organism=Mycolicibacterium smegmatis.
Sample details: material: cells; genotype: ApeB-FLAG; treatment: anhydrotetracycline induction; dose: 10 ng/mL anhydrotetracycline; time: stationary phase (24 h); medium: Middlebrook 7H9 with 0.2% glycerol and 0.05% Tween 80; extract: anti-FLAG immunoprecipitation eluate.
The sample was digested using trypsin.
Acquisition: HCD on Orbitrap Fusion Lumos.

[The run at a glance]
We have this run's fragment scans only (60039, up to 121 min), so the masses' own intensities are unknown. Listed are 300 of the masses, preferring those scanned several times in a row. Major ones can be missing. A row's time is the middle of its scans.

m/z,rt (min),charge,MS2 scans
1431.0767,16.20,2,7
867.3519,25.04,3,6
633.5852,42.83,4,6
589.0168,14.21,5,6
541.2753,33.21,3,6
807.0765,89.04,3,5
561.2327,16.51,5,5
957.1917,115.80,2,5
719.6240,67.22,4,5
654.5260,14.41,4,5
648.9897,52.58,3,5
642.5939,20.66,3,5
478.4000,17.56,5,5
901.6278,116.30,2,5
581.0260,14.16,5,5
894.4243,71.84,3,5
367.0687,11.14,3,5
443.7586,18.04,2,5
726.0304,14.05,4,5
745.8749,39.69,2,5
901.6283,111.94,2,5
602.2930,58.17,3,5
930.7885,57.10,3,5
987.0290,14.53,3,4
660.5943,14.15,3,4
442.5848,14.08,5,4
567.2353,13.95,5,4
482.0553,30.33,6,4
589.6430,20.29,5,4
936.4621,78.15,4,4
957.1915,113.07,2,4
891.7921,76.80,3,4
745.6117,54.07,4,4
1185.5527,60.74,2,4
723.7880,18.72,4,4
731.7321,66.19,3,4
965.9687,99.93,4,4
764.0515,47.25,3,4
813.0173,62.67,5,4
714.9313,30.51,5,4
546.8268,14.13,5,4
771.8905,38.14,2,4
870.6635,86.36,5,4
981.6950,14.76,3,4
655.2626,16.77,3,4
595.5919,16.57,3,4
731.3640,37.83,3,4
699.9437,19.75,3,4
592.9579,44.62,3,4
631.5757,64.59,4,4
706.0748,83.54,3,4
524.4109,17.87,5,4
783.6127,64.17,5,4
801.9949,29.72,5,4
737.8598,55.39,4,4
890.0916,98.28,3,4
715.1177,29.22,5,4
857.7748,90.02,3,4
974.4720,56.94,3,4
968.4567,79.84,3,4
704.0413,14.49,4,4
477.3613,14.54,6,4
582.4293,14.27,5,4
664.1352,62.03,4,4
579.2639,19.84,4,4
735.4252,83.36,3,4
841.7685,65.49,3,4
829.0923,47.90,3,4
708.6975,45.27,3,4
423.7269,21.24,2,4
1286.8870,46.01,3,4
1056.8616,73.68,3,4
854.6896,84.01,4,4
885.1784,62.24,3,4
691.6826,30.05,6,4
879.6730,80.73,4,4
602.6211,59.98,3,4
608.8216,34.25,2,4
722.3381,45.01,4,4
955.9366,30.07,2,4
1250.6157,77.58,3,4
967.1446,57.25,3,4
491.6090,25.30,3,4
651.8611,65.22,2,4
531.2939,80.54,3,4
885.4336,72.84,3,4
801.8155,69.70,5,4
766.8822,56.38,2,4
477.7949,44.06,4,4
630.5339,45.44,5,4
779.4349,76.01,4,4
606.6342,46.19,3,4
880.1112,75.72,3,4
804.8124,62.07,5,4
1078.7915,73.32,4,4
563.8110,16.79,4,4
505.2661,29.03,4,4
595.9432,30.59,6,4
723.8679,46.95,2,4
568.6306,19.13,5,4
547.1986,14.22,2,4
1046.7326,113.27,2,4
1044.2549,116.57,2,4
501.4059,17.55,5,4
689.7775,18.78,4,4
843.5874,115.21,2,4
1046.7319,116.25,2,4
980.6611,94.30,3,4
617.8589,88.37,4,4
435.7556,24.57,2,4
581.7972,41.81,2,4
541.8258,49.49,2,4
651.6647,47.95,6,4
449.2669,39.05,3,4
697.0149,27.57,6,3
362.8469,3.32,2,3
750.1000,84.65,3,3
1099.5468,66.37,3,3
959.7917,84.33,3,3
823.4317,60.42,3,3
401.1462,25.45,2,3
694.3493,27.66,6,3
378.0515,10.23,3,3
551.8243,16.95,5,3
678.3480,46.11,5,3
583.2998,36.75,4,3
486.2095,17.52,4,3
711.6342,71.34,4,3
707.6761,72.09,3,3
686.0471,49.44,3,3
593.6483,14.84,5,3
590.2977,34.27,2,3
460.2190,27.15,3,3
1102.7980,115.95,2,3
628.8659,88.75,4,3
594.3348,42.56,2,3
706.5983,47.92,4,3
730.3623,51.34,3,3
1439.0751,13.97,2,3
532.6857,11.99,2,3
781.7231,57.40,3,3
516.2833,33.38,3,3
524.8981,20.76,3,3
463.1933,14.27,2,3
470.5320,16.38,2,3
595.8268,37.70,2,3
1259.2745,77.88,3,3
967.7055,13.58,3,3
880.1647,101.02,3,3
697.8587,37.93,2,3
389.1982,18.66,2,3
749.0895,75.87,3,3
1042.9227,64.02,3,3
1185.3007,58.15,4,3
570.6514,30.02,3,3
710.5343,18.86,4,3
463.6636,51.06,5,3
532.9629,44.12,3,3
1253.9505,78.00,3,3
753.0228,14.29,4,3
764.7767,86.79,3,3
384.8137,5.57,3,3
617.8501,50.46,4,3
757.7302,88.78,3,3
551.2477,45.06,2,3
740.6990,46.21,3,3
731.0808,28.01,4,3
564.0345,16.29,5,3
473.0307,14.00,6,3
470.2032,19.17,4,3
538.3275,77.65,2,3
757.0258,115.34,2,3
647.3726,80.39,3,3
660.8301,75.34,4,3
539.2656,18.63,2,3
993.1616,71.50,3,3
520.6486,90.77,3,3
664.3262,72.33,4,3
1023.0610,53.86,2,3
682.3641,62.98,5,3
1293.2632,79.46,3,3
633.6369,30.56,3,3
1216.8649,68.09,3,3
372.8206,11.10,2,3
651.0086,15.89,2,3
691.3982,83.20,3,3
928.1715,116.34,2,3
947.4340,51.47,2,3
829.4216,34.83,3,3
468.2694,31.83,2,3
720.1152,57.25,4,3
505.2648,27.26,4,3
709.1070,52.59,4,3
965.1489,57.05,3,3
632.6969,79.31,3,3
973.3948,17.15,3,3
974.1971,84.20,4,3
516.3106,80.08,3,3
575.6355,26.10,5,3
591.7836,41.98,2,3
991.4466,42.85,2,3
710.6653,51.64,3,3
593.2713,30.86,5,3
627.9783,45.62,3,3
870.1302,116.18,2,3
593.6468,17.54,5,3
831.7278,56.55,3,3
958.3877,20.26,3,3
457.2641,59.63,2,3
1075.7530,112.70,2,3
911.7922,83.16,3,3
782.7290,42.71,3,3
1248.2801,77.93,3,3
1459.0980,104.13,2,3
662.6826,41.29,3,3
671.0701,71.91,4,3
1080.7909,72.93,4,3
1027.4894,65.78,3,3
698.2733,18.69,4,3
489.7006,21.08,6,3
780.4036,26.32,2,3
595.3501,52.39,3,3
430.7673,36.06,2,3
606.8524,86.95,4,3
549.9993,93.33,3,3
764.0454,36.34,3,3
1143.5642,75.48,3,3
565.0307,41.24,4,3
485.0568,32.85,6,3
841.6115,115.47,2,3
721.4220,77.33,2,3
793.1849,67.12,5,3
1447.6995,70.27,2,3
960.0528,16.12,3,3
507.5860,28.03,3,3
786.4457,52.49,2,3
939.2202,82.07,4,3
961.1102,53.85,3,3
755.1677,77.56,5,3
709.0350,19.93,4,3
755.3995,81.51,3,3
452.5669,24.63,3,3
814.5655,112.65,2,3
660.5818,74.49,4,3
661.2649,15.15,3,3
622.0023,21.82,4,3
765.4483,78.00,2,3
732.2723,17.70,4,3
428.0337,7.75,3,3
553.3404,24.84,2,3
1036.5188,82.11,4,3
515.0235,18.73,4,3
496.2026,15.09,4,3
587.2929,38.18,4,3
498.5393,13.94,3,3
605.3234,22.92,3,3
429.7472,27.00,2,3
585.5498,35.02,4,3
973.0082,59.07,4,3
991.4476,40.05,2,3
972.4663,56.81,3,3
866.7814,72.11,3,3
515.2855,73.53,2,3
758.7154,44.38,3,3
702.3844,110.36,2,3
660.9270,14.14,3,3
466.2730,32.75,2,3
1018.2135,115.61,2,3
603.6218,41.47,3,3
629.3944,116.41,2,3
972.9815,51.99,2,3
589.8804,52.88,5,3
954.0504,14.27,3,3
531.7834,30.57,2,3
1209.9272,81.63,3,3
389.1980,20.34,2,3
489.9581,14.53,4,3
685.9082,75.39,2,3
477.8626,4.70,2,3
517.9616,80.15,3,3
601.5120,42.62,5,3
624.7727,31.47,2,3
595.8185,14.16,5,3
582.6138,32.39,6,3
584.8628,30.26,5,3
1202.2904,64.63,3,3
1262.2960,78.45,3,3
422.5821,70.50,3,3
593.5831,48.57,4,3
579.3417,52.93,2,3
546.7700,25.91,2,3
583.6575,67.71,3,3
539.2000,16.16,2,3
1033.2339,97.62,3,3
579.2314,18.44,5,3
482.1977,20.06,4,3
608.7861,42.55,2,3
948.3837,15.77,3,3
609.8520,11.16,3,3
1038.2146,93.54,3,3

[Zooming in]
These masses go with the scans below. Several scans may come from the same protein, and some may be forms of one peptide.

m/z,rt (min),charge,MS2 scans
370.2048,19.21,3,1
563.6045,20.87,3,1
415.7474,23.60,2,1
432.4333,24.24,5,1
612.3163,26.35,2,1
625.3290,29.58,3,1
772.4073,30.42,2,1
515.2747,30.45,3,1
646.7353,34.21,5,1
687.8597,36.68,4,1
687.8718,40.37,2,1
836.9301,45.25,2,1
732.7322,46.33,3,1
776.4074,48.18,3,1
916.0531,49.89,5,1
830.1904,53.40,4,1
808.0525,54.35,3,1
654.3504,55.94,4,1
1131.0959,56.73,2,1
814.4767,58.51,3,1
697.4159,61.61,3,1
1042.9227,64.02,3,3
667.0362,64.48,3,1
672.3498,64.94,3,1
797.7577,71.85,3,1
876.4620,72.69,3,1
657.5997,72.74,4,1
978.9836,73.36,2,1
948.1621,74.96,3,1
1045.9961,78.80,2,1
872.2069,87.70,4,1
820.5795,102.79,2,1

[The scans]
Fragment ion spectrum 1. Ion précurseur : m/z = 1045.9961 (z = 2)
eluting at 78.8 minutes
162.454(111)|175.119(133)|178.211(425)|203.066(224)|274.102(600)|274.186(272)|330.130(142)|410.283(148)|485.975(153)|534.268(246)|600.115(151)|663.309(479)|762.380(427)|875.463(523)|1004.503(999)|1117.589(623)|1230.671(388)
Peaks accounted for:
| m/z | ion |
|---|---|
| 175.119 | y1 |
| 274.186 | y2 |
| 534.268 | y4 |
| 663.309 | y5 |
| 762.380 | y6 |
| 875.463 | y7 |
| 1004.503 | y8 |
| 1117.589 | y9 |
| 1230.671 | y10 |
| 203.066 | b2 |
| 274.102 | b3 |
| 330.130 | internal VDD |
Suggested sequence: SDAVDDEELIELVEMEVR (confident, 99%)
Source protein: Elongation factor Tu (tuf, A0QS98)

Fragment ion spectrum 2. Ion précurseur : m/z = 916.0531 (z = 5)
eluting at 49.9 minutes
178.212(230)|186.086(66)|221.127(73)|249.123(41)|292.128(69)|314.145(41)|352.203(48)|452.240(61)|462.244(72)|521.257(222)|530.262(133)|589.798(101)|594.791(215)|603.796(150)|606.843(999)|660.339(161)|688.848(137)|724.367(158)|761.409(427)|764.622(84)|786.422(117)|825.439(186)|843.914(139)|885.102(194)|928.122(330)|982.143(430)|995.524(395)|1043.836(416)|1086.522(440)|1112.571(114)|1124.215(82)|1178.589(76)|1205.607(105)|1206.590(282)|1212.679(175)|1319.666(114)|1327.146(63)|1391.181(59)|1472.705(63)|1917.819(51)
Peaks accounted for: no ion series assigned
Suggested sequence: none found

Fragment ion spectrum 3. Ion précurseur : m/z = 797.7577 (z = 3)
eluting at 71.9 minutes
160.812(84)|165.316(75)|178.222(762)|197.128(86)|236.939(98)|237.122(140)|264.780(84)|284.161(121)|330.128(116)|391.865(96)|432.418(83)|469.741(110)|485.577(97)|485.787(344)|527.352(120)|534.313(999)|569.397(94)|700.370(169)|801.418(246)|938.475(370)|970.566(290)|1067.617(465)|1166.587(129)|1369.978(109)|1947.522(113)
Peaks accounted for:
| m/z | ion |
|---|---|
| 527.352 | y5 |
| 970.566 | y10 |
| 485.787 | y10²⁺ |
| 1067.617 | y11 |
| 534.313 | y11²⁺ |
| 237.122 | a2 |
Suggested sequence: TYGGLLVDEQFTPPGFAAPLGLK (tentative, 60%)
Source protein: 3-hydroxyisobutyrate dehydrogenase family protein (MSMEG_5884, A0R4M2), if the peptide is right

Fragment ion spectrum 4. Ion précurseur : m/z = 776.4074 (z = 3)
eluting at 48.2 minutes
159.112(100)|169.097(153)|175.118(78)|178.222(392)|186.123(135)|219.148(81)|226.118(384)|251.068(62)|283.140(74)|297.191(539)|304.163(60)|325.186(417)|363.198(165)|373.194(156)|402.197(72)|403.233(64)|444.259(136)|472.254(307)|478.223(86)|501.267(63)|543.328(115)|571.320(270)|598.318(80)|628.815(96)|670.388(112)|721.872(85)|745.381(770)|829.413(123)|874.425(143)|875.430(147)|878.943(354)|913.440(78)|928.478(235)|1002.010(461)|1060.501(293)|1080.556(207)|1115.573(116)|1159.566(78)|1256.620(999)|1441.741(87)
Peaks accounted for:
| m/z | ion |
|---|---|
| 175.118 | y1 |
| 363.198 | y3 |
| 478.223 | y4 |
| 745.381 | y7 |
| 373.194 | y7²⁺ |
| 874.425 | y8 |
| 1060.501 | y9 |
| 1159.566 | y10 |
| 1256.620 | y11 |
| 628.815 | y11²⁺ |
| 1441.741 | y13 |
| 829.413 | y15²⁺ |
| 878.943 | y16²⁺ |
| 928.478 | y17²⁺ |
| 1002.010 | y18²⁺ |
| 1115.573 | y21²⁺ |
| 169.097 | b2 |
| 226.118 | b3 |
| 325.186 | b4 |
| 472.254 | b5 |
| 571.320 | b6 |
| 670.388 | b7 |
| 297.191 | a4 |
| 444.259 | a5 |
| 543.328 | a6 |
| 186.123 | internal GK |
| 304.163 | internal GVF |
| 402.197 | internal TDGK |
| 403.233 | internal GVFV |
| 875.430 | y8 iso1 |
Suggested sequence: PAGVFVVTDGKPVWEPAVDSTR (confident, 99%)
Source protein: Uncharacterized protein (MSMEI_3460, I7FMK1)

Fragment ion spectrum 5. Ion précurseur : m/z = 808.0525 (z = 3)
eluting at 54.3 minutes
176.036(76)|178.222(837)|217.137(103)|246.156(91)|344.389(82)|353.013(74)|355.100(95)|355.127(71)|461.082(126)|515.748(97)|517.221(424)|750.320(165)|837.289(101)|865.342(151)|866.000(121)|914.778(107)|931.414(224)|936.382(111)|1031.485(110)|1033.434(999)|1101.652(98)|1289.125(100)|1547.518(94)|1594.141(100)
Peaks accounted for:
| m/z | ion |
|---|---|
| 246.156 | y2 |
| 750.320 | y6 |
| 865.342 | y7 |
| 936.382 | y8 |
| 1033.434 | y9 |
| 517.221 | y9²⁺ |
| 931.414 | b10 |
| 217.137 | a2 |
Suggested sequence: MLAASEAGAEVFLVPADNC(cam)TEAR (fairly confident, 90%)
Source protein: endopeptidase La (MSMEG_1958, A0QTT6)

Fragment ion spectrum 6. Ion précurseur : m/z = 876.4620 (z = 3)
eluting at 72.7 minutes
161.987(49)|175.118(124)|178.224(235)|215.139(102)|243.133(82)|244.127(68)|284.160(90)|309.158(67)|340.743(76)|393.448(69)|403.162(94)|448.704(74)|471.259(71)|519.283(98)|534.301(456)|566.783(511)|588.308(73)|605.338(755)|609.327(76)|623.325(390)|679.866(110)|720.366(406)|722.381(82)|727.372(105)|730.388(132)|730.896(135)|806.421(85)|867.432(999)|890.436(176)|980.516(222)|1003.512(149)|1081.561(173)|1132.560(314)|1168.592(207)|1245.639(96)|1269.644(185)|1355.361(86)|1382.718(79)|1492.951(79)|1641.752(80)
Peaks accounted for:
| m/z | ion |
|---|---|
| 175.118 | y1 |
| 534.301 | y4 |
| 605.338 | y5 |
| 720.366 | y6 |
| 867.432 | y7 |
| 980.516 | y8 |
| 1081.561 | y9 |
| 1168.592 | y10 |
| 1269.644 | y11 |
| 1382.718 | y12 |
| 471.259 | b5 |
| 727.372 | b7 |
| 890.436 | b8 |
| 1003.512 | b9 |
| 1132.560 | b10 |
| 566.783 | b10²⁺ |
| 1245.639 | b11 |
| 623.325 | b11²⁺ |
| 679.866 | b12²⁺ |
| 730.388 | b13²⁺ |
| 588.308 | y5-NH3 |
| 215.139 | internal LT |
| 243.133 | internal LE |
| 244.127 | internal DK |
| 730.896 | b13²⁺ iso1 |
Suggested sequence: AGVDKQQYLELLTSTLFDAPVYR (confident, 99%)
Source protein: 3-hydroxyisobutyrate dehydrogenase family protein (MSMEG_5884, A0R4M2)

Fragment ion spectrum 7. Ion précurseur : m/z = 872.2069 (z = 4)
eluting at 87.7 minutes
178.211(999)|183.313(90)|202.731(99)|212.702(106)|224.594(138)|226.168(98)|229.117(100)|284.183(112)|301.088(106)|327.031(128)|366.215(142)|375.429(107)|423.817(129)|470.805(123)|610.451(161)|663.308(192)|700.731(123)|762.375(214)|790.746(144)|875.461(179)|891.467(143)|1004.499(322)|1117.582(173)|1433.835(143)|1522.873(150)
Against scan 1, the neutral mass is about 1394.82 Da heavier. Shared peaks include that scan's y5, y6, y7, y8 and y9.
Peaks accounted for:
| m/z | ion |
|---|---|
| 663.308 | y5 |
| 762.375 | y6 |
| 875.461 | y7 |
| 1004.499 | y8 |
| 1117.582 | y9 |
Suggested sequence: QVGVPYILVALNKSDAVDDEELIELVEMEVR (tentative, 60%)
Source protein: Elongation factor Tu (tuf, A0QS98), if the peptide is right

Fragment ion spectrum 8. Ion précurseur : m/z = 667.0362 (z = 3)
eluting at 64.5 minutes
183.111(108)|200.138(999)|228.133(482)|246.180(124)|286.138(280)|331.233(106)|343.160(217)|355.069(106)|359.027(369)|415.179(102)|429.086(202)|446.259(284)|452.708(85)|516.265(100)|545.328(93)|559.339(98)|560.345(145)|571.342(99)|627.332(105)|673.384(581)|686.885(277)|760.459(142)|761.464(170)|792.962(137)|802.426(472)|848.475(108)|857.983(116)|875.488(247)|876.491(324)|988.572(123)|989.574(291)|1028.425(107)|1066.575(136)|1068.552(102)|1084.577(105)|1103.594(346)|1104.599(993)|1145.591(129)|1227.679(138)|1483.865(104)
Peaks accounted for:
| m/z | ion |
|---|---|
| 331.233 | y3 |
| 446.259 | y4 |
| 545.328 | y5 |
| 673.384 | y7 |
| 802.426 | y8 |
| 1145.591 | y11 |
| 686.885 | y13²⁺ |
| 792.962 | y15²⁺ |
| 286.138 | b3 |
| 415.179 | b4 |
| 627.332 | b6 |
| 1084.577 | b10 |
| 848.475 | y16-H2O²⁺ |
| 1066.575 | b10-H2O |
| 228.133 | internal GAV |
| 343.160 | internal GAVD |
Suggested sequence: DGLELVKVETLEGAVDALK (confident, 99%)
Source protein: endopeptidase La (MSMEG_1958, A0QTT6)

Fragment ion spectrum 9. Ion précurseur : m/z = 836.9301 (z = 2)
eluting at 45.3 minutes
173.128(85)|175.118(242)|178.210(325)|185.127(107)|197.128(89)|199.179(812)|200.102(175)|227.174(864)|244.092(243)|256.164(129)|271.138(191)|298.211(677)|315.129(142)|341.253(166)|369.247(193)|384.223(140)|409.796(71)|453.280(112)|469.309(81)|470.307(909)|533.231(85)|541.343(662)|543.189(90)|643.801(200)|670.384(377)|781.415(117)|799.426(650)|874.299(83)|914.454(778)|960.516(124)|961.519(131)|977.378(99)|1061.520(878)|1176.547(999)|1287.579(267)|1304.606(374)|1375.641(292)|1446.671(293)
Peaks accounted for:
| m/z | ion |
|---|---|
| 175.118 | y1 |
| 470.307 | y4 |
| 541.343 | y5 |
| 670.384 | y6 |
| 799.426 | y7 |
| 914.454 | y8 |
| 1061.520 | y9 |
| 1176.547 | y10 |
| 1304.606 | y11 |
| 1375.641 | y12 |
| 1446.671 | y13 |
| 227.174 | b2 |
| 298.211 | b3 |
| 369.247 | b4 |
| 453.280 | y4-NH3 |
| 781.415 | y7-H2O |
| 1287.579 | y11-NH3 |
| 643.801 | y11-H2O²⁺ |
| 199.179 | a2 |
| 341.253 | a4 |
| 185.127 | internal LA |
| 197.128 | internal PV |
| 200.102 | internal AQ |
| 244.092 | internal QD |
| 256.164 | internal LAA |
| 271.138 | internal AAQ |
| 315.129 | internal AQD |
| 384.223 | internal LAAQ |
Suggested sequence: LLAAQDFDEEAPVVR (confident, 99%)
Source protein: Elongation factor Tu (tuf, A0QS98)

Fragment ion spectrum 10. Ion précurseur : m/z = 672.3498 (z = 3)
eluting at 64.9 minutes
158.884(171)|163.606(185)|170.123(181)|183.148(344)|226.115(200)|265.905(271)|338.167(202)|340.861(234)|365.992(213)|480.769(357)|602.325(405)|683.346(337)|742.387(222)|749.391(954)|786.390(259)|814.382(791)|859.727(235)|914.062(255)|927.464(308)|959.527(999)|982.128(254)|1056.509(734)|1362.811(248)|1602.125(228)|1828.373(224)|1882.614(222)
Peaks accounted for:
| m/z | ion |
|---|---|
| 602.325 | y6 |
| 749.391 | y7 |
| 959.527 | y9 |
| 683.346 | b7 |
| 814.382 | b8 |
| 927.464 | b9 |
| 1056.509 | b10 |
| 786.390 | a8 |
Suggested sequence: RGPDISGMLEPLFGAEGLR (fairly confident, 90%)
Source protein: Short-chain dehydrogenase/reductase SDR (MSMEI_5726, I7FLH0)

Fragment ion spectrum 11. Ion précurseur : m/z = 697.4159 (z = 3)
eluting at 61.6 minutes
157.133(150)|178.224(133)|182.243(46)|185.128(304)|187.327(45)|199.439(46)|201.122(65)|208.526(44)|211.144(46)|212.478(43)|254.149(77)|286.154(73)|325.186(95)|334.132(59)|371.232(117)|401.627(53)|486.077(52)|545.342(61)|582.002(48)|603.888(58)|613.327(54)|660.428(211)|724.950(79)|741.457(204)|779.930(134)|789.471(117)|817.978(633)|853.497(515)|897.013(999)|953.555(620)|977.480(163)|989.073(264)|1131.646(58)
Peaks accounted for:
| m/z | ion |
|---|---|
| 545.342 | y5 |
| 741.457 | y7 |
| 371.232 | y7²⁺ |
| 603.888 | y11²⁺ |
| 660.428 | y12²⁺ |
| 724.950 | y13²⁺ |
| 789.471 | y14²⁺ |
| 817.978 | y15²⁺ |
| 853.497 | y16²⁺ |
| 897.013 | y17²⁺ |
| 953.555 | y18²⁺ |
| 989.073 | y19²⁺ |
| 185.128 | b2 |
| 157.133 | a2 |
| 201.122 | internal LS |
| 211.144 | internal PL |
| 254.149 | internal PVG |
Suggested sequence: LALSAGEELRVPLPVGSLLR (confident, 99%)
Source protein: 3-hydroxyisobutyrate dehydrogenase family protein (MSMEG_5884, A0R4M2)

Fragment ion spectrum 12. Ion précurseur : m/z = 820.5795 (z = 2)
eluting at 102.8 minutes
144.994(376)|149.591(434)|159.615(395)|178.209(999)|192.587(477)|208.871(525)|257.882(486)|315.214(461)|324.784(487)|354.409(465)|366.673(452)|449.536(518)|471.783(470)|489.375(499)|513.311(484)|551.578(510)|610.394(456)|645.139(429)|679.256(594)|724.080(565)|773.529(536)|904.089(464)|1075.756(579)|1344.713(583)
Peaks accounted for: no ion series assigned
Suggested sequence: not identified

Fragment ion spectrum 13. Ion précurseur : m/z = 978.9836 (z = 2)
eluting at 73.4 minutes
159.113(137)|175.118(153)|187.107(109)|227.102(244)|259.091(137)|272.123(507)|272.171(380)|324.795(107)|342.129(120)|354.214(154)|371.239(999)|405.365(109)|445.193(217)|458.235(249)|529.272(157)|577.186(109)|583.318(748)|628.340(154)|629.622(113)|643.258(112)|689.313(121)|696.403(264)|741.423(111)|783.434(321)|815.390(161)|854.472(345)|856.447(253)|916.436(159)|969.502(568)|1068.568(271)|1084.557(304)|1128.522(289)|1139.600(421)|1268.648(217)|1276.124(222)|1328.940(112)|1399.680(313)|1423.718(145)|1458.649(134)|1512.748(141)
Peaks accounted for:
| m/z | ion |
|---|---|
| 175.118 | y1 |
| 371.239 | y3 |
| 583.318 | y5 |
| 696.403 | y6 |
| 783.434 | y7 |
| 854.472 | y8 |
| 969.502 | y9 |
| 1068.568 | y10 |
| 1139.600 | y11 |
| 1268.648 | y12 |
| 1399.680 | y13 |
| 187.107 | b2 |
| 445.193 | b4 |
| 689.313 | b6 |
| 354.214 | y3-NH3 |
| 159.113 | a2 |
| 259.091 | internal EE |
Suggested sequence: SVEELMEAVDASIPDPVR (confident, 99%)
Source protein: Elongation factor Tu (tuf, A0QS98)
Further peaks fit a co-eluting peptide: DGVIPPTLNYETPDPEIDLDIVAGEPR, charge 3, m/z 979.16; its peaks: b3 272.123, y2 272.171, y4 458.235, y5 529.272, y6 628.340, y7 741.423, y8 856.447, y10 1084.557

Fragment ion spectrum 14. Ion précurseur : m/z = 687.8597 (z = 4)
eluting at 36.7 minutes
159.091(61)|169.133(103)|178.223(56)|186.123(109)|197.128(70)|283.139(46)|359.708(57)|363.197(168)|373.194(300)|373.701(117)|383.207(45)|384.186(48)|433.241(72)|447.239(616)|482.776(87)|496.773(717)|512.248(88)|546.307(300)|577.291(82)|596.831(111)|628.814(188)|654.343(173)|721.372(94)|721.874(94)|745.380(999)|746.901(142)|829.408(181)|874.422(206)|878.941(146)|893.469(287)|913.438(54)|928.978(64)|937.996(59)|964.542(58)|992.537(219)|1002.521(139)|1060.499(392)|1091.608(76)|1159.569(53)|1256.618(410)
Against scan 4, this peptide measures about 421.21 Da heavier. Recurring here: that scan's y7²⁺, y8, y9, y10, y11, y11²⁺, y15²⁺ and y16²⁺. Moved by the same mass: that scan's b5 to 893.469 (b9 here), b6 to 992.537 (b10 here), b7 to 1091.608 (b11 here).
Peaks accounted for:
| m/z | ion |
|---|---|
| 363.197 | y3 |
| 577.291 | y5 |
| 745.380 | y7 |
| 373.194 | y7²⁺ |
| 874.422 | y8 |
| 1060.499 | y9 |
| 1159.569 | y10 |
| 1256.618 | y11 |
| 628.814 | y11²⁺ |
| 721.372 | y13²⁺ |
| 829.408 | y15²⁺ |
| 878.941 | y16²⁺ |
| 373.701 | b8²⁺ |
| 893.469 | b9 |
| 447.239 | b9²⁺ |
| 992.537 | b10 |
| 496.773 | b10²⁺ |
| 1091.608 | b11 |
| 546.307 | b11²⁺ |
| 596.831 | b12²⁺ |
| 654.343 | b13²⁺ |
| 746.901 | b15²⁺ |
| 937.996 | b18²⁺ |
| 1002.521 | b19²⁺ |
| 964.542 | a10 |
| 169.133 | internal PV-CO |
| 186.123 | internal GK |
| 197.128 | internal PV |
| 383.207 | internal PVW |
| 512.248 | internal PVWE |
| 159.091 | imm W |
| 721.874 | y13²⁺ iso1 |
Suggested sequence: HGARPAGVFVVTDGKPVWEPAVDSTR (confident, 99%)
Source protein: Uncharacterized protein (MSMEI_3460, I7FMK1)

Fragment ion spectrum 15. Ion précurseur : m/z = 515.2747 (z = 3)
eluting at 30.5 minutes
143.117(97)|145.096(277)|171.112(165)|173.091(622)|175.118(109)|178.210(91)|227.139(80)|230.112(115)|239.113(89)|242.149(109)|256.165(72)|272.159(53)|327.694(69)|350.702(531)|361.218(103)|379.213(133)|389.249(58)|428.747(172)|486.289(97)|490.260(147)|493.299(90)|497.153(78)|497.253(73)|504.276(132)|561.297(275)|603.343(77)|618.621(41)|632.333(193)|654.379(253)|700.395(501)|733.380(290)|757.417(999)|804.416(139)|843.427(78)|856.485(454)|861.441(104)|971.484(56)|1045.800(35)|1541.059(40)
Peaks accounted for:
| m/z | ion |
|---|---|
| 175.118 | y1 |
| 361.218 | y3 |
| 490.260 | y4 |
| 561.297 | y5 |
| 632.333 | y6 |
| 733.380 | y7 |
| 804.416 | y8 |
| 861.441 | y9 |
| 171.112 | b2 |
| 242.149 | b3 |
| 843.427 | y9-H2O |
| 971.484 | y10-H2O |
| 143.117 | a2 |
| 230.112 | internal GAT |
| 256.165 | internal AAL |
Suggested sequence: VAALAEQGATAAESVR (confident, 99%)
Source protein: 3-hydroxyisobutyrate dehydrogenase family protein (MSMEG_5884, A0R4M2)

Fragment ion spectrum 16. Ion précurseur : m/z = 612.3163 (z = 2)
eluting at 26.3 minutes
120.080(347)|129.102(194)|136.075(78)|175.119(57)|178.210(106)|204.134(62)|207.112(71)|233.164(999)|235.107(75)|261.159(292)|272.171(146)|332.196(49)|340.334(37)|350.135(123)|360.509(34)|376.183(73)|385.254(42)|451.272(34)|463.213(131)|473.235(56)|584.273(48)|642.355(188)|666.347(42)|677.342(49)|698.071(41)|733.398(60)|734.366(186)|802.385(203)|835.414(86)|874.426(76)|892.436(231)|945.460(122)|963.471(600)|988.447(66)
Peaks accounted for:
| m/z | ion |
|---|---|
| 204.134 | y2 |
| 376.183 | y4 |
| 463.213 | y5 |
| 677.342 | y7 |
| 734.366 | y8 |
| 835.414 | y9 |
| 892.436 | y10 |
| 963.471 | y11 |
| 261.159 | b2 |
| 332.196 | b3 |
| 129.102 | y1-H2O |
| 874.426 | y10-H2O |
| 945.460 | y11-H2O |
| 473.235 | y11-H2O²⁺ |
| 233.164 | a2 |
| 120.080 | imm F |
Suggested sequence: FIAGTGTISGDGK (confident, 99%)
Source protein: endopeptidase La (MSMEG_1958, A0QTT6)

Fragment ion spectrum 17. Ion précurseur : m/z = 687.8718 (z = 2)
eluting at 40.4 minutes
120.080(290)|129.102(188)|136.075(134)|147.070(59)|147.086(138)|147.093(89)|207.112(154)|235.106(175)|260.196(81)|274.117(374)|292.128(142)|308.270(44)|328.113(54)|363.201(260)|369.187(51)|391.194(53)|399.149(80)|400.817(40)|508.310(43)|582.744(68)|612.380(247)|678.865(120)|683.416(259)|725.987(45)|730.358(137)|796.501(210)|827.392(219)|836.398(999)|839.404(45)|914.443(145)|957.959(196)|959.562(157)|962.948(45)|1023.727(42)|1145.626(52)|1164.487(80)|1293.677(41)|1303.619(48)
Peaks accounted for:
| m/z | ion |
|---|---|
| 612.380 | y5 |
| 683.416 | y6 |
| 796.501 | y7 |
| 959.562 | y8 |
| 1145.626 | y10 |
| 328.113 | b3-NH3 |
| 399.149 | b4-NH3 |
| 678.865 | precursor-H2O²⁺ |
| 136.075 | imm Y |
Suggested sequence: QTDAYLAPVQLR (fairly confident, 90%)
Source protein: Conserved membrane protein (MSMEI_6246, I7GAS2)

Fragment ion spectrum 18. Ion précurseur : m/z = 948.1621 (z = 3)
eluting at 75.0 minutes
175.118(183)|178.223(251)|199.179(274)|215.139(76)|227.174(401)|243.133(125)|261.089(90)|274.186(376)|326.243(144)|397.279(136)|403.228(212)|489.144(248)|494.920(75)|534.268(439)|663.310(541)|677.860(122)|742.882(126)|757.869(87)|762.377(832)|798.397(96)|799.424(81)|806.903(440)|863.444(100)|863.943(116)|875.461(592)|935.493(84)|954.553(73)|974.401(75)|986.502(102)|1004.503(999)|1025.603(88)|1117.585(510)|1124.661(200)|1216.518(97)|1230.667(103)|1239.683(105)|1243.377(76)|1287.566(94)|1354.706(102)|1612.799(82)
Relative to scan 1, the neutral mass is about 751.49 Da heavier. Shared peaks include scan 1's y2, y4, y5, y6, y7, y8, y9 and y10. Shifted by that mass: that scan's b2 to 954.553 (b9 here), b3 to 1025.603 (b10 here).
Peaks accounted for:
| m/z | ion |
|---|---|
| 175.118 | y1 |
| 274.186 | y2 |
| 403.228 | y3 |
| 534.268 | y4 |
| 663.310 | y5 |
| 762.377 | y6 |
| 875.461 | y7 |
| 1004.503 | y8 |
| 1117.585 | y9 |
| 1230.667 | y10 |
| 227.174 | b2 |
| 326.243 | b3 |
| 397.279 | b4 |
| 954.553 | b9 |
| 1025.603 | b10 |
| 1124.661 | b11 |
| 1239.683 | b12 |
| 1354.706 | b13 |
| 677.860 | b13²⁺ |
| 1612.799 | b15 |
| 806.903 | b15²⁺ |
| 863.444 | b16²⁺ |
| 798.397 | b15-NH3²⁺ |
| 199.179 | a2 |
| 215.139 | internal EL-CO |
| 243.133 | internal EL |
| 261.089 | internal EM |
| 489.144 | internal DDEE |
| 863.943 | b16²⁺ iso1 |
Suggested sequence: ILVALNKSDAVDDEELIELVEMEVR (confident, 99%)
Source protein: Elongation factor Tu (tuf, A0QS98)

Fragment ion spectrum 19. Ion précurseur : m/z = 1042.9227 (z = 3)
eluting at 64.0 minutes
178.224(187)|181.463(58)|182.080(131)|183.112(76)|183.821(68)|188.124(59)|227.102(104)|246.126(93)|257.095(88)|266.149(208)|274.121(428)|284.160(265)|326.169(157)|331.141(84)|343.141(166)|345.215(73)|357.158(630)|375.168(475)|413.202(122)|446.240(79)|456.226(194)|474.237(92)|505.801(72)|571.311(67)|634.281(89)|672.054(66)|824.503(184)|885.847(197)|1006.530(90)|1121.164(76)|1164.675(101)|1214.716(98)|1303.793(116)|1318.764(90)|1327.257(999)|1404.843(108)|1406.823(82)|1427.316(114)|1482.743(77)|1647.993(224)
Peaks accounted for:
| m/z | ion |
|---|---|
| 345.215 | y3 |
| 1647.993 | y15 |
| 824.503 | y15²⁺ |
| 1121.164 | y20²⁺ |
| 1164.675 | y21²⁺ |
| 1327.257 | y24²⁺ |
| 1427.316 | y26²⁺ |
| 274.121 | b2 |
| 375.168 | b3 |
| 474.237 | b4 |
| 357.158 | b3-H2O |
| 456.226 | b4-H2O |
| 246.126 | a2 |
| 446.240 | a4 |
| 227.102 | internal PE |
| 326.169 | internal VPE |
| 413.202 | internal PEVS |
Suggested sequence: IC(cam)TVPEVSSVFIFPPKPKDVLTITLTPK (fairly confident, 90%)

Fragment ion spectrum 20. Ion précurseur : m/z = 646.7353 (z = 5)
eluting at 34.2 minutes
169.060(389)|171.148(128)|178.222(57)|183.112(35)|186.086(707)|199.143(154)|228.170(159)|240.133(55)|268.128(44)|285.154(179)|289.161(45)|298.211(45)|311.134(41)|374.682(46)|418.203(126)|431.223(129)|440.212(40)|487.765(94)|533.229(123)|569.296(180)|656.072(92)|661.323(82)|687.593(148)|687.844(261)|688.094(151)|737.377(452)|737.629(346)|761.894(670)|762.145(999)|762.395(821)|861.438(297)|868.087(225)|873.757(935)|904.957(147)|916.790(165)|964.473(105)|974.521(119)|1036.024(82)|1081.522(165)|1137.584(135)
Peaks accounted for:
| m/z | ion |
|---|---|
| 289.161 | y3 |
| 418.203 | y4 |
| 533.229 | y5 |
| 661.323 | y6 |
| 374.682 | y7²⁺ |
| 861.438 | y8 |
| 431.223 | y8²⁺ |
| 974.521 | y9 |
| 487.765 | y9²⁺ |
| 1137.584 | y10 |
| 569.296 | y10²⁺ |
| 964.473 | y17²⁺ |
| 1081.522 | y19²⁺ |
| 873.757 | y24³⁺ |
| 186.086 | b2 |
| 285.154 | b3 |
| 904.957 | b17²⁺ |
| 169.060 | b2-NH3 |
| 268.128 | b3-NH3 |
| 171.148 | internal VV-CO |
| 199.143 | internal VV |
| 228.170 | internal VK |
| 298.211 | internal VVV |
Suggested sequence: GQVVVKPGTTTPHTEFEGQVYILSKDEGGR (fairly confident, 90%)
Source protein: Elongation factor Tu (tuf, A0QS98)

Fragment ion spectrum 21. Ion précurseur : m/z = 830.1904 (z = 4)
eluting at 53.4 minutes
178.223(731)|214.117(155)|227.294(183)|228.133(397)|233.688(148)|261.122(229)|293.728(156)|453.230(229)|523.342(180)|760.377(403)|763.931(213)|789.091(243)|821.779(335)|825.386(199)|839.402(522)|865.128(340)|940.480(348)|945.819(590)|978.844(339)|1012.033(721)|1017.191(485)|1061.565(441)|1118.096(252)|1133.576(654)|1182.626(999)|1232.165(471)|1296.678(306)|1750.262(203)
Peaks accounted for:
| m/z | ion |
|---|---|
| 453.230 | y3 |
| 839.402 | y7 |
| 1012.033 | y18²⁺ |
| 1061.565 | y19²⁺ |
| 1118.096 | y20²⁺ |
| 1182.626 | y21²⁺ |
| 1232.165 | y22²⁺ |
| 821.779 | y22³⁺ |
| 1296.678 | y23²⁺ |
| 945.819 | y25³⁺ |
| 978.844 | y26³⁺ |
| 214.117 | internal NV |
| 228.133 | internal IN |
Suggested sequence: GVINVNEEVEIVGIRPETTKTTVTGVEMFR (fairly confident, 90%)
Source protein: Elongation factor Tu (tuf, A0QS98)

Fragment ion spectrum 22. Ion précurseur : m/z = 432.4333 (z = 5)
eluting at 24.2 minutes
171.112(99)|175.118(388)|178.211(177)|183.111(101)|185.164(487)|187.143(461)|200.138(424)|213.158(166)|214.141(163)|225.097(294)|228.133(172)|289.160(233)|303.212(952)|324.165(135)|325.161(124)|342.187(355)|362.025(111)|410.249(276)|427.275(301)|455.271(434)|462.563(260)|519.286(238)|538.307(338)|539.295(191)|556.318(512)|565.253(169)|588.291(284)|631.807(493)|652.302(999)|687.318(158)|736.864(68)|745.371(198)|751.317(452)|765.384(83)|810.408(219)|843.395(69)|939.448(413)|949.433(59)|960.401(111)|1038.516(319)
Peaks accounted for:
| m/z | ion |
|---|---|
| 175.118 | y1 |
| 303.212 | y2 |
| 519.286 | y4 |
| 810.408 | y6 |
| 939.448 | y7 |
| 1038.516 | y8 |
| 588.291 | y9²⁺ |
| 631.807 | y10²⁺ |
| 745.371 | y12²⁺ |
| 342.187 | b3 |
| 455.271 | b4 |
| 556.318 | b5 |
| 736.864 | y12-NH3²⁺ |
| 325.161 | b3-NH3 |
| 538.307 | b5-H2O |
| 539.295 | b5-NH3 |
| 427.275 | a4 |
| 171.112 | internal GI |
| 200.138 | internal IN-CO |
| 225.097 | internal SH |
| 228.133 | internal IN |
| 324.165 | internal SHV |
Suggested sequence: QRGITINISHVEYQTDKR (confident, 99%)
Source protein: Elongation factor Tu (tuf, A0QS98)

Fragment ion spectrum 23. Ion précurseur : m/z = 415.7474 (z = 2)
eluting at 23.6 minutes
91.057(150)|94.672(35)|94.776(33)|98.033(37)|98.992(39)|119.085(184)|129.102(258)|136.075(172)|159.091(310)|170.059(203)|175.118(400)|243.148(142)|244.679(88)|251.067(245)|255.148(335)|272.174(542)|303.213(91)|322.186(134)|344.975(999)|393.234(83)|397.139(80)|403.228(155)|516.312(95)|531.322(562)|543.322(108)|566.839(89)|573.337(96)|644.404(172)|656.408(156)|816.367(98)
Peaks accounted for: no ion series assigned
Suggested sequence: unknown

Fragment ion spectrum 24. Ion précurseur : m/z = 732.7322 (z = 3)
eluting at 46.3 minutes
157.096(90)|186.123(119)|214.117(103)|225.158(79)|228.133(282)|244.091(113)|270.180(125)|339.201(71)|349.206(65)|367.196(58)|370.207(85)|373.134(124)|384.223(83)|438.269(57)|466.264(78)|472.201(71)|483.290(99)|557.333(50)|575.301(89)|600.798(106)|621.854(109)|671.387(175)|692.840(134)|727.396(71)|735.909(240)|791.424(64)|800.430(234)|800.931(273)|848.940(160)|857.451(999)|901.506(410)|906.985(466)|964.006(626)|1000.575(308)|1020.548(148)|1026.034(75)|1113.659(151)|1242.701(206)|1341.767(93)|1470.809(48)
Compared with scan 21, this peptide measures about 1121.56 Da lighter. Moved by the same mass, divided by the ion's charge: scan 21's y21²⁺ to 621.854 (y11²⁺ here), y22²⁺ to 671.387 (y12²⁺ here), y23²⁺ to 735.909 (y13²⁺ here).
Peaks accounted for:
| m/z | ion |
|---|---|
| 349.206 | y3 |
| 575.301 | y5 |
| 901.506 | y8 |
| 1000.575 | y9 |
| 1113.659 | y10 |
| 557.333 | y10²⁺ |
| 1242.701 | y11 |
| 621.854 | y11²⁺ |
| 1341.767 | y12 |
| 671.387 | y12²⁺ |
| 1470.809 | y13 |
| 735.909 | y13²⁺ |
| 800.430 | y14²⁺ |
| 857.451 | y15²⁺ |
| 906.985 | y16²⁺ |
| 964.006 | y17²⁺ |
| 1020.548 | y18²⁺ |
| 157.096 | b2 |
| 270.180 | b3 |
| 384.223 | b4 |
| 483.290 | b5 |
| 727.396 | y13-NH3²⁺ |
| 791.424 | y14-H2O²⁺ |
| 848.940 | y15-NH3²⁺ |
| 367.196 | b4-NH3 |
| 466.264 | b5-NH3 |
| 186.123 | internal NV-CO |
| 214.117 | internal NV |
| 228.133 | internal IN |
| 244.091 | internal NE |
| 373.134 | internal NEE |
| 472.201 | internal VNEE |
| 800.931 | y14²⁺ iso1 |
Suggested sequence: GVINVNEEVEIVGIRPETTK (confident, 99%)
Source protein: Elongation factor Tu (tuf, A0QS98)

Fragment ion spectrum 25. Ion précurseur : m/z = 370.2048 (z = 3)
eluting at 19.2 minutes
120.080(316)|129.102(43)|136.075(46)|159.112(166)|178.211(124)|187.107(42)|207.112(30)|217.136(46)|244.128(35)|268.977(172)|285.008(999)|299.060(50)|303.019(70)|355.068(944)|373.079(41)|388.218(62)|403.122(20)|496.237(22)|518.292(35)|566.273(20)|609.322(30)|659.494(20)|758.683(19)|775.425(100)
Peaks accounted for:
| m/z | ion |
|---|---|
| 518.292 | y4 |
| 775.425 | y6 |
| 388.218 | y6²⁺ |
| 187.107 | b2 |
| 159.112 | a2 |
| 120.080 | imm F |
Suggested sequence: SVFEKITER (tentative, 55%)
Source protein: Succinate semialdehyde dehydrogenase (MSMEI_5386, I7G7Z8), if the peptide is right

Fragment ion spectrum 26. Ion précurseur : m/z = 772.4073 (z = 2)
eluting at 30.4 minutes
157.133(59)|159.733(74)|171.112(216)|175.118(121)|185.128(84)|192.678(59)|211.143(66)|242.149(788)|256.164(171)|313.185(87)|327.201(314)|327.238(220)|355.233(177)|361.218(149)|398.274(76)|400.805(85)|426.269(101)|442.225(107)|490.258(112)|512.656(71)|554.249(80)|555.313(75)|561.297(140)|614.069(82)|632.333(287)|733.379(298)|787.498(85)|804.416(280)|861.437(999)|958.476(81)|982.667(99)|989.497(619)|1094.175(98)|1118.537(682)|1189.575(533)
Same neutral mass as scan 15, at another charge and at about the same time. Shared peaks include scan 15's y1, y3, y4, y5, y6, y7, y8 and y9.
Peaks accounted for:
| m/z | ion |
|---|---|
| 175.118 | y1 |
| 361.218 | y3 |
| 490.258 | y4 |
| 561.297 | y5 |
| 632.333 | y6 |
| 733.379 | y7 |
| 804.416 | y8 |
| 861.437 | y9 |
| 989.497 | y10 |
| 1118.537 | y11 |
| 1189.575 | y12 |
| 171.112 | b2 |
| 242.149 | b3 |
| 355.233 | b4 |
| 426.269 | b5 |
| 555.313 | b6 |
| 327.238 | a4 |
| 398.274 | a5 |
| 157.133 | internal AL-CO |
| 185.128 | internal AL |
| 256.164 | internal AAL |
| 327.201 | internal AALA |
| 442.225 | internal LAEQ |
Suggested sequence: VAALAEQGATAAESVR (confident, 99%)
Source protein: 3-hydroxyisobutyrate dehydrogenase family protein (MSMEG_5884, A0R4M2)

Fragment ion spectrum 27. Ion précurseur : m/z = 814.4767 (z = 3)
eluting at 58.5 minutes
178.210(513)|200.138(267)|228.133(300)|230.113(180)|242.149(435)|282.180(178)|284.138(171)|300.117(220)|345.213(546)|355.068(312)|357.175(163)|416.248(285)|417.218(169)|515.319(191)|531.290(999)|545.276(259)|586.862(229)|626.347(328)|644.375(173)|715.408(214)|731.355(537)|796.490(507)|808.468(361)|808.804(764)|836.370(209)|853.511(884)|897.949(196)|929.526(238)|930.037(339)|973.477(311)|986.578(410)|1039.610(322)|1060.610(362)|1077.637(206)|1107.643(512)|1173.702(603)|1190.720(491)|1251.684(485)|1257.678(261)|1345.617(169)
Peaks accounted for:
| m/z | ion |
|---|---|
| 345.213 | y3 |
| 416.248 | y4 |
| 515.319 | y5 |
| 796.490 | y8 |
| 853.511 | y9 |
| 1039.610 | y11 |
| 1251.684 | y13 |
| 626.347 | y13²⁺ |
| 930.037 | y19²⁺ |
| 986.578 | y20²⁺ |
| 1107.643 | y22²⁺ |
| 228.133 | b2 |
| 357.175 | b3 |
| 1077.637 | b10 |
| 1190.720 | b11 |
| 1060.610 | b10-NH3 |
| 1173.702 | b11-NH3 |
| 586.862 | b11-H2O²⁺ |
| 200.138 | a2 |
| 808.468 | precursor-H2O³⁺ |
| 808.804 | precursor-NH3³⁺ |
| 282.180 | internal LPA |
| 300.117 | internal PDS |
Suggested sequence: QVELIGRLPALPDSVGPALVAPTK (confident, 99%)
Source protein: Export or membrane protein (MSMEI_2971, I7FD68)
Further peaks fit a co-eluting peptide: GALQTDINVALPWTK, charge 2, m/z 813.95; its peaks: b3 242.149, y4 531.290, y5 644.375, y6 715.408, y11 1257.678

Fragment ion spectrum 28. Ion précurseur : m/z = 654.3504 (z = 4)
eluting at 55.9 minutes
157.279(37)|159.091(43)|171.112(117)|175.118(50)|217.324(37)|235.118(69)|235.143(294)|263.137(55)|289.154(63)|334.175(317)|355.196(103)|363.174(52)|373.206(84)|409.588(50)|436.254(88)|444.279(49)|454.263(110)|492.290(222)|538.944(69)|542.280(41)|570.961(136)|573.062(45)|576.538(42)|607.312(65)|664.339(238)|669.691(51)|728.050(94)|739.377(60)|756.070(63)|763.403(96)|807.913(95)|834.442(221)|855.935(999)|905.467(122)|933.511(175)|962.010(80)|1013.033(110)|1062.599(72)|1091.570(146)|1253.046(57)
Peaks accounted for:
| m/z | ion |
|---|---|
| 175.118 | y1 |
| 492.290 | y4 |
| 607.312 | y5 |
| 664.339 | y6 |
| 763.403 | y7 |
| 834.442 | y8 |
| 933.511 | y9 |
| 855.935 | y15²⁺ |
| 570.961 | y15³⁺ |
| 905.467 | y16²⁺ |
| 962.010 | y17²⁺ |
| 1091.570 | y20²⁺ |
| 728.050 | y20³⁺ |
| 171.112 | b2 |
| 334.175 | b3 |
| 235.118 | internal PH |
| 235.143 | internal YV-CO |
| 263.137 | internal YV |
| 373.206 | internal GTTL |
| 159.091 | imm W |
Suggested sequence: GLYVGTTLVPHWNDKVAVGDLGFR (confident, 99%)
Source protein: Export or membrane protein (MSMEI_2971, I7FD68)

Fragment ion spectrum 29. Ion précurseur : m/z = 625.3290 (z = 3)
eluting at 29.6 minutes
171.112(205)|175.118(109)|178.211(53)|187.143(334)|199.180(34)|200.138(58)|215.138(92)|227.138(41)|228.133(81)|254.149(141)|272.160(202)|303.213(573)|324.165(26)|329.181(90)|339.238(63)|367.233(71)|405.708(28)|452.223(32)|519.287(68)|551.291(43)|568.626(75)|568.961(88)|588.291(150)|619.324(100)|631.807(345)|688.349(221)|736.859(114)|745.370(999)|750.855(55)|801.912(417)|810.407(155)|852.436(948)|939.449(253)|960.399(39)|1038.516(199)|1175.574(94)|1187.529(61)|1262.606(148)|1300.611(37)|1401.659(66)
Relative to scan 22, the neutral mass is about 284.16 Da lighter. Shared peaks include that scan's y2, y4, y6, y7, y8, y9²⁺, y10²⁺ and y12²⁺. Shifted by that mass: scan 22's b4 to 171.112 (b2 here), b5 to 272.160 (b3 here).
Peaks accounted for:
| m/z | ion |
|---|---|
| 175.118 | y1 |
| 303.213 | y2 |
| 519.287 | y4 |
| 810.407 | y6 |
| 405.708 | y6²⁺ |
| 939.449 | y7 |
| 1038.516 | y8 |
| 1175.574 | y9 |
| 588.291 | y9²⁺ |
| 1262.606 | y10 |
| 631.807 | y10²⁺ |
| 688.349 | y11²⁺ |
| 745.370 | y12²⁺ |
| 801.912 | y13²⁺ |
| 852.436 | y14²⁺ |
| 568.626 | y14³⁺ |
| 171.112 | b2 |
| 272.160 | b3 |
| 736.859 | y12-NH3²⁺ |
| 254.149 | b3-H2O |
| 367.233 | b4-H2O |
| 619.324 | precursor-H2O³⁺ |
| 187.143 | internal IT-CO |
| 200.138 | internal IN-CO |
| 215.138 | internal IT |
| 228.133 | internal IN |
| 324.165 | internal SHV |
| 329.181 | internal TIN |
| 452.223 | internal NISH |
| 568.961 | y14³⁺ iso1 |
Suggested sequence: GITINISHVEYQTDKR (confident, 99%)
Source protein: Elongation factor Tu (tuf, A0QS98)

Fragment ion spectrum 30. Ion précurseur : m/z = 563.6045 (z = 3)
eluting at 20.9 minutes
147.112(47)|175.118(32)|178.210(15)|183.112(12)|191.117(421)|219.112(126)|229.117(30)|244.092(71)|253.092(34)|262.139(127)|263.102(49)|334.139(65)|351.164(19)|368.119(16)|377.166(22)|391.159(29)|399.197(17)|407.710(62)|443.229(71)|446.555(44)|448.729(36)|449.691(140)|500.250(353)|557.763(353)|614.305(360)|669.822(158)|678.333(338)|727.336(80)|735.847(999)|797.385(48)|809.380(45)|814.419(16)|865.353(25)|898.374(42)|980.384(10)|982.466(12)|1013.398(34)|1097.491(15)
Peaks accounted for:
| m/z | ion |
|---|---|
| 175.118 | y1 |
| 814.419 | y6 |
| 407.710 | y6²⁺ |
| 443.229 | y7²⁺ |
| 500.250 | y8²⁺ |
| 557.763 | y9²⁺ |
| 614.305 | y10²⁺ |
| 678.333 | y11²⁺ |
| 735.847 | y12²⁺ |
| 809.380 | y13²⁺ |
| 219.112 | b2 |
| 334.139 | b3 |
| 797.385 | y6-NH3 |
| 399.197 | y6-NH3²⁺ |
| 982.466 | y8-NH3 |
| 1097.491 | y9-NH3 |
| 669.822 | y11-NH3²⁺ |
| 727.336 | y12-NH3²⁺ |
| 191.117 | a2 |
| 229.117 | internal ID |
| 244.092 | internal DQ |
| 263.102 | internal FD |
| 391.159 | internal FDQ |
Suggested sequence: AFDQIDNAPEERQR (confident, 99%)
Source protein: Elongation factor Tu (tuf, A0QS98)

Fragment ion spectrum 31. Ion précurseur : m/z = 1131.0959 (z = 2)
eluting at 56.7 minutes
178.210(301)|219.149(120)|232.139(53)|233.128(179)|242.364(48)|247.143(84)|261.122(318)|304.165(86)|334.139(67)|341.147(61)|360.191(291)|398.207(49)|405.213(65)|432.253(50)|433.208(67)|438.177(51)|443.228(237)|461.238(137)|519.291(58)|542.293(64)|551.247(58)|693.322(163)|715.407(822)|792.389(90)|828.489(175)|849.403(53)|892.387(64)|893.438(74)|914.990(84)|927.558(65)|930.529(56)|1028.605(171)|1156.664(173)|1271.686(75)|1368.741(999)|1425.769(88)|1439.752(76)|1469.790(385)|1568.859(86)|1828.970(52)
Peaks accounted for:
| m/z | ion |
|---|---|
| 232.139 | y2 |
| 432.253 | y4 |
| 519.291 | y5 |
| 715.407 | y7 |
| 828.489 | y8 |
| 927.558 | y9 |
| 1028.605 | y10 |
| 1156.664 | y12 |
| 1271.686 | y13 |
| 1368.741 | y14 |
| 1469.790 | y15 |
| 1568.859 | y16 |
| 1828.970 | y18 |
| 914.990 | y18²⁺ |
| 247.143 | b2 |
| 304.165 | b3 |
| 433.208 | b4 |
| 693.322 | b6 |
| 792.389 | b7 |
| 893.438 | b8 |
| 219.149 | a2 |
| 405.213 | a4 |
| 233.128 | internal PY-CO |
| 261.122 | internal PY |
| 334.139 | internal FGE |
| 360.191 | internal PYV |
| 461.238 | internal PYVT |
Suggested sequence: VFGEPYVTPDGATVIPVSTVGR (confident, 99%)
Source protein: Uncharacterized protein (MSMEI_3460, I7FMK1)

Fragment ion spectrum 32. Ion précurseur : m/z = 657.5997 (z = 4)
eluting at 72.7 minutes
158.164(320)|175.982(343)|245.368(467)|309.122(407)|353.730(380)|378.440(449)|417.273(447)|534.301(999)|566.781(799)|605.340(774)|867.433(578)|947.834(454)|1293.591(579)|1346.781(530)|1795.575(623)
Same neutral mass as scan 6, at another charge and at about the same time. The peaks in common include scan 6's b10²⁺, y4, y5 and y7.
Peaks accounted for:
| m/z | ion |
|---|---|
| 534.301 | y4 |
| 605.340 | y5 |
| 867.433 | y7 |
| 566.781 | b10²⁺ |
Suggested sequence: AGVDKQQYLELLTSTLFDAPVYR (tentative, 60%)
Source protein: 3-hydroxyisobutyrate dehydrogenase family protein (MSMEG_5884, A0R4M2), if the peptide is right

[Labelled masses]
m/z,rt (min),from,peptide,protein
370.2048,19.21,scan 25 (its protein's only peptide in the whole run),SVFEKITER (uncertain),"Succinate semialdehyde dehydrogenase (I7G7Z8), if the peptide is right (rests on one peptide)"
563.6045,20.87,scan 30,AFDQIDNAPEERQR,tuf
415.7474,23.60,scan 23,unlabelled,-
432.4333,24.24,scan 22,QRGITINISHVEYQTDKR,tuf
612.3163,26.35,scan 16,FIAGTGTISGDGK,endopeptidase La (A0QTT6)
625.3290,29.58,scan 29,GITINISHVEYQTDKR,tuf
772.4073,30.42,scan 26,VAALAEQGATAAESVR,3-hydroxyisobutyrate dehydrogenase family protein (A0R4M2)
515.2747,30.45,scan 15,VAALAEQGATAAESVR,3-hydroxyisobutyrate dehydrogenase family protein (A0R4M2)
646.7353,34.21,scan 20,GQVVVKPGTTTPHTEFEGQVYILSKDEGGR,tuf
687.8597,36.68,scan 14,HGARPAGVFVVTDGKPVWEPAVDSTR,Uncharacterized protein (I7FMK1)
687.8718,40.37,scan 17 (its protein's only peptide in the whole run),QTDAYLAPVQLR,Conserved membrane protein (I7GAS2) (rests on one peptide)
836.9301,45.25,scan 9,LLAAQDFDEEAPVVR,tuf
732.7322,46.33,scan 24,GVINVNEEVEIVGIRPETTK,tuf
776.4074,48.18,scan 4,PAGVFVVTDGKPVWEPAVDSTR,Uncharacterized protein (I7FMK1)
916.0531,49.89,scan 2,unlabelled,-
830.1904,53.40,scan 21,GVINVNEEVEIVGIRPETTKTTVTGVEMFR,tuf
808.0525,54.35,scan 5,MLAASEAGAEVFLVPADNC(cam)TEAR,endopeptidase La (A0QTT6)
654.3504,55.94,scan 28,GLYVGTTLVPHWNDKVAVGDLGFR,Export or membrane protein (I7FD68)
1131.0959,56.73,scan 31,VFGEPYVTPDGATVIPVSTVGR,Uncharacterized protein (I7FMK1)
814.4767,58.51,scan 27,QVELIGRLPALPDSVGPALVAPTK,Export or membrane protein (I7FD68)
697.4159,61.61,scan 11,LALSAGEELRVPLPVGSLLR,3-hydroxyisobutyrate dehydrogenase family protein (A0R4M2)
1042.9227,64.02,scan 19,IC(cam)TVPEVSSVFIFPPKPKDVLTITLTPK,-
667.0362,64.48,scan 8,DGLELVKVETLEGAVDALK,endopeptidase La (A0QTT6)
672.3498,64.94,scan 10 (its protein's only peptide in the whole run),RGPDISGMLEPLFGAEGLR,Short-chain dehydrogenase/reductase SDR (I7FLH0) (rests on one peptide)
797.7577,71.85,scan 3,TYGGLLVDEQFTPPGFAAPLGLK (uncertain),"3-hydroxyisobutyrate dehydrogenase family protein (A0R4M2), if the peptide is right"
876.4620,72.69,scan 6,AGVDKQQYLELLTSTLFDAPVYR,3-hydroxyisobutyrate dehydrogenase family protein (A0R4M2)
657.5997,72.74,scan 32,AGVDKQQYLELLTSTLFDAPVYR (uncertain),"3-hydroxyisobutyrate dehydrogenase family protein (A0R4M2), if the peptide is right"
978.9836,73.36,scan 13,SVEELMEAVDASIPDPVR,tuf
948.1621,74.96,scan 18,ILVALNKSDAVDDEELIELVEMEVR,tuf
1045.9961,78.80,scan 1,SDAVDDEELIELVEMEVR,tuf
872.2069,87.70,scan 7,QVGVPYILVALNKSDAVDDEELIELVEMEVR (uncertain),"tuf, if the peptide is right"
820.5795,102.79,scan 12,unlabelled,-

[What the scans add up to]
- Scans 1, 9, 13, 18, 20, 21, 22, 24, 29 and 30: 10 peptides of Elongation factor Tu (tuf, A0QS98). These scans cover residues 48-77, 133-157, 159-173, 189-206, 236-265 and 292-321 of its 396 residues. Scan 7 may belong here too.
- Scans 4, 14 and 31: 3 peptides of Uncharacterized protein (MSMEI_3460, I7FMK1). These scans cover residues 39-86 of its 123 residues.
- Scans 5, 8 and 16: 3 peptides of endopeptidase La (MSMEG_1958, A0QTT6). These scans cover residues 266-278, 289-311 and 316-334 of its 345 residues.
- Scans 6, 11, 15 and 26: 3 peptides of 3-hydroxyisobutyrate dehydrogenase family protein (MSMEG_5884, A0R4M2). These scans cover residues 36-51, 198-220 and 247-266 of its 299 residues. Scans 3 and 32 may belong here too.
- Scans 27 and 28: 2 peptides of Export or membrane protein (MSMEI_2971, I7FD68). These scans cover residues 38-85 of its 166 residues.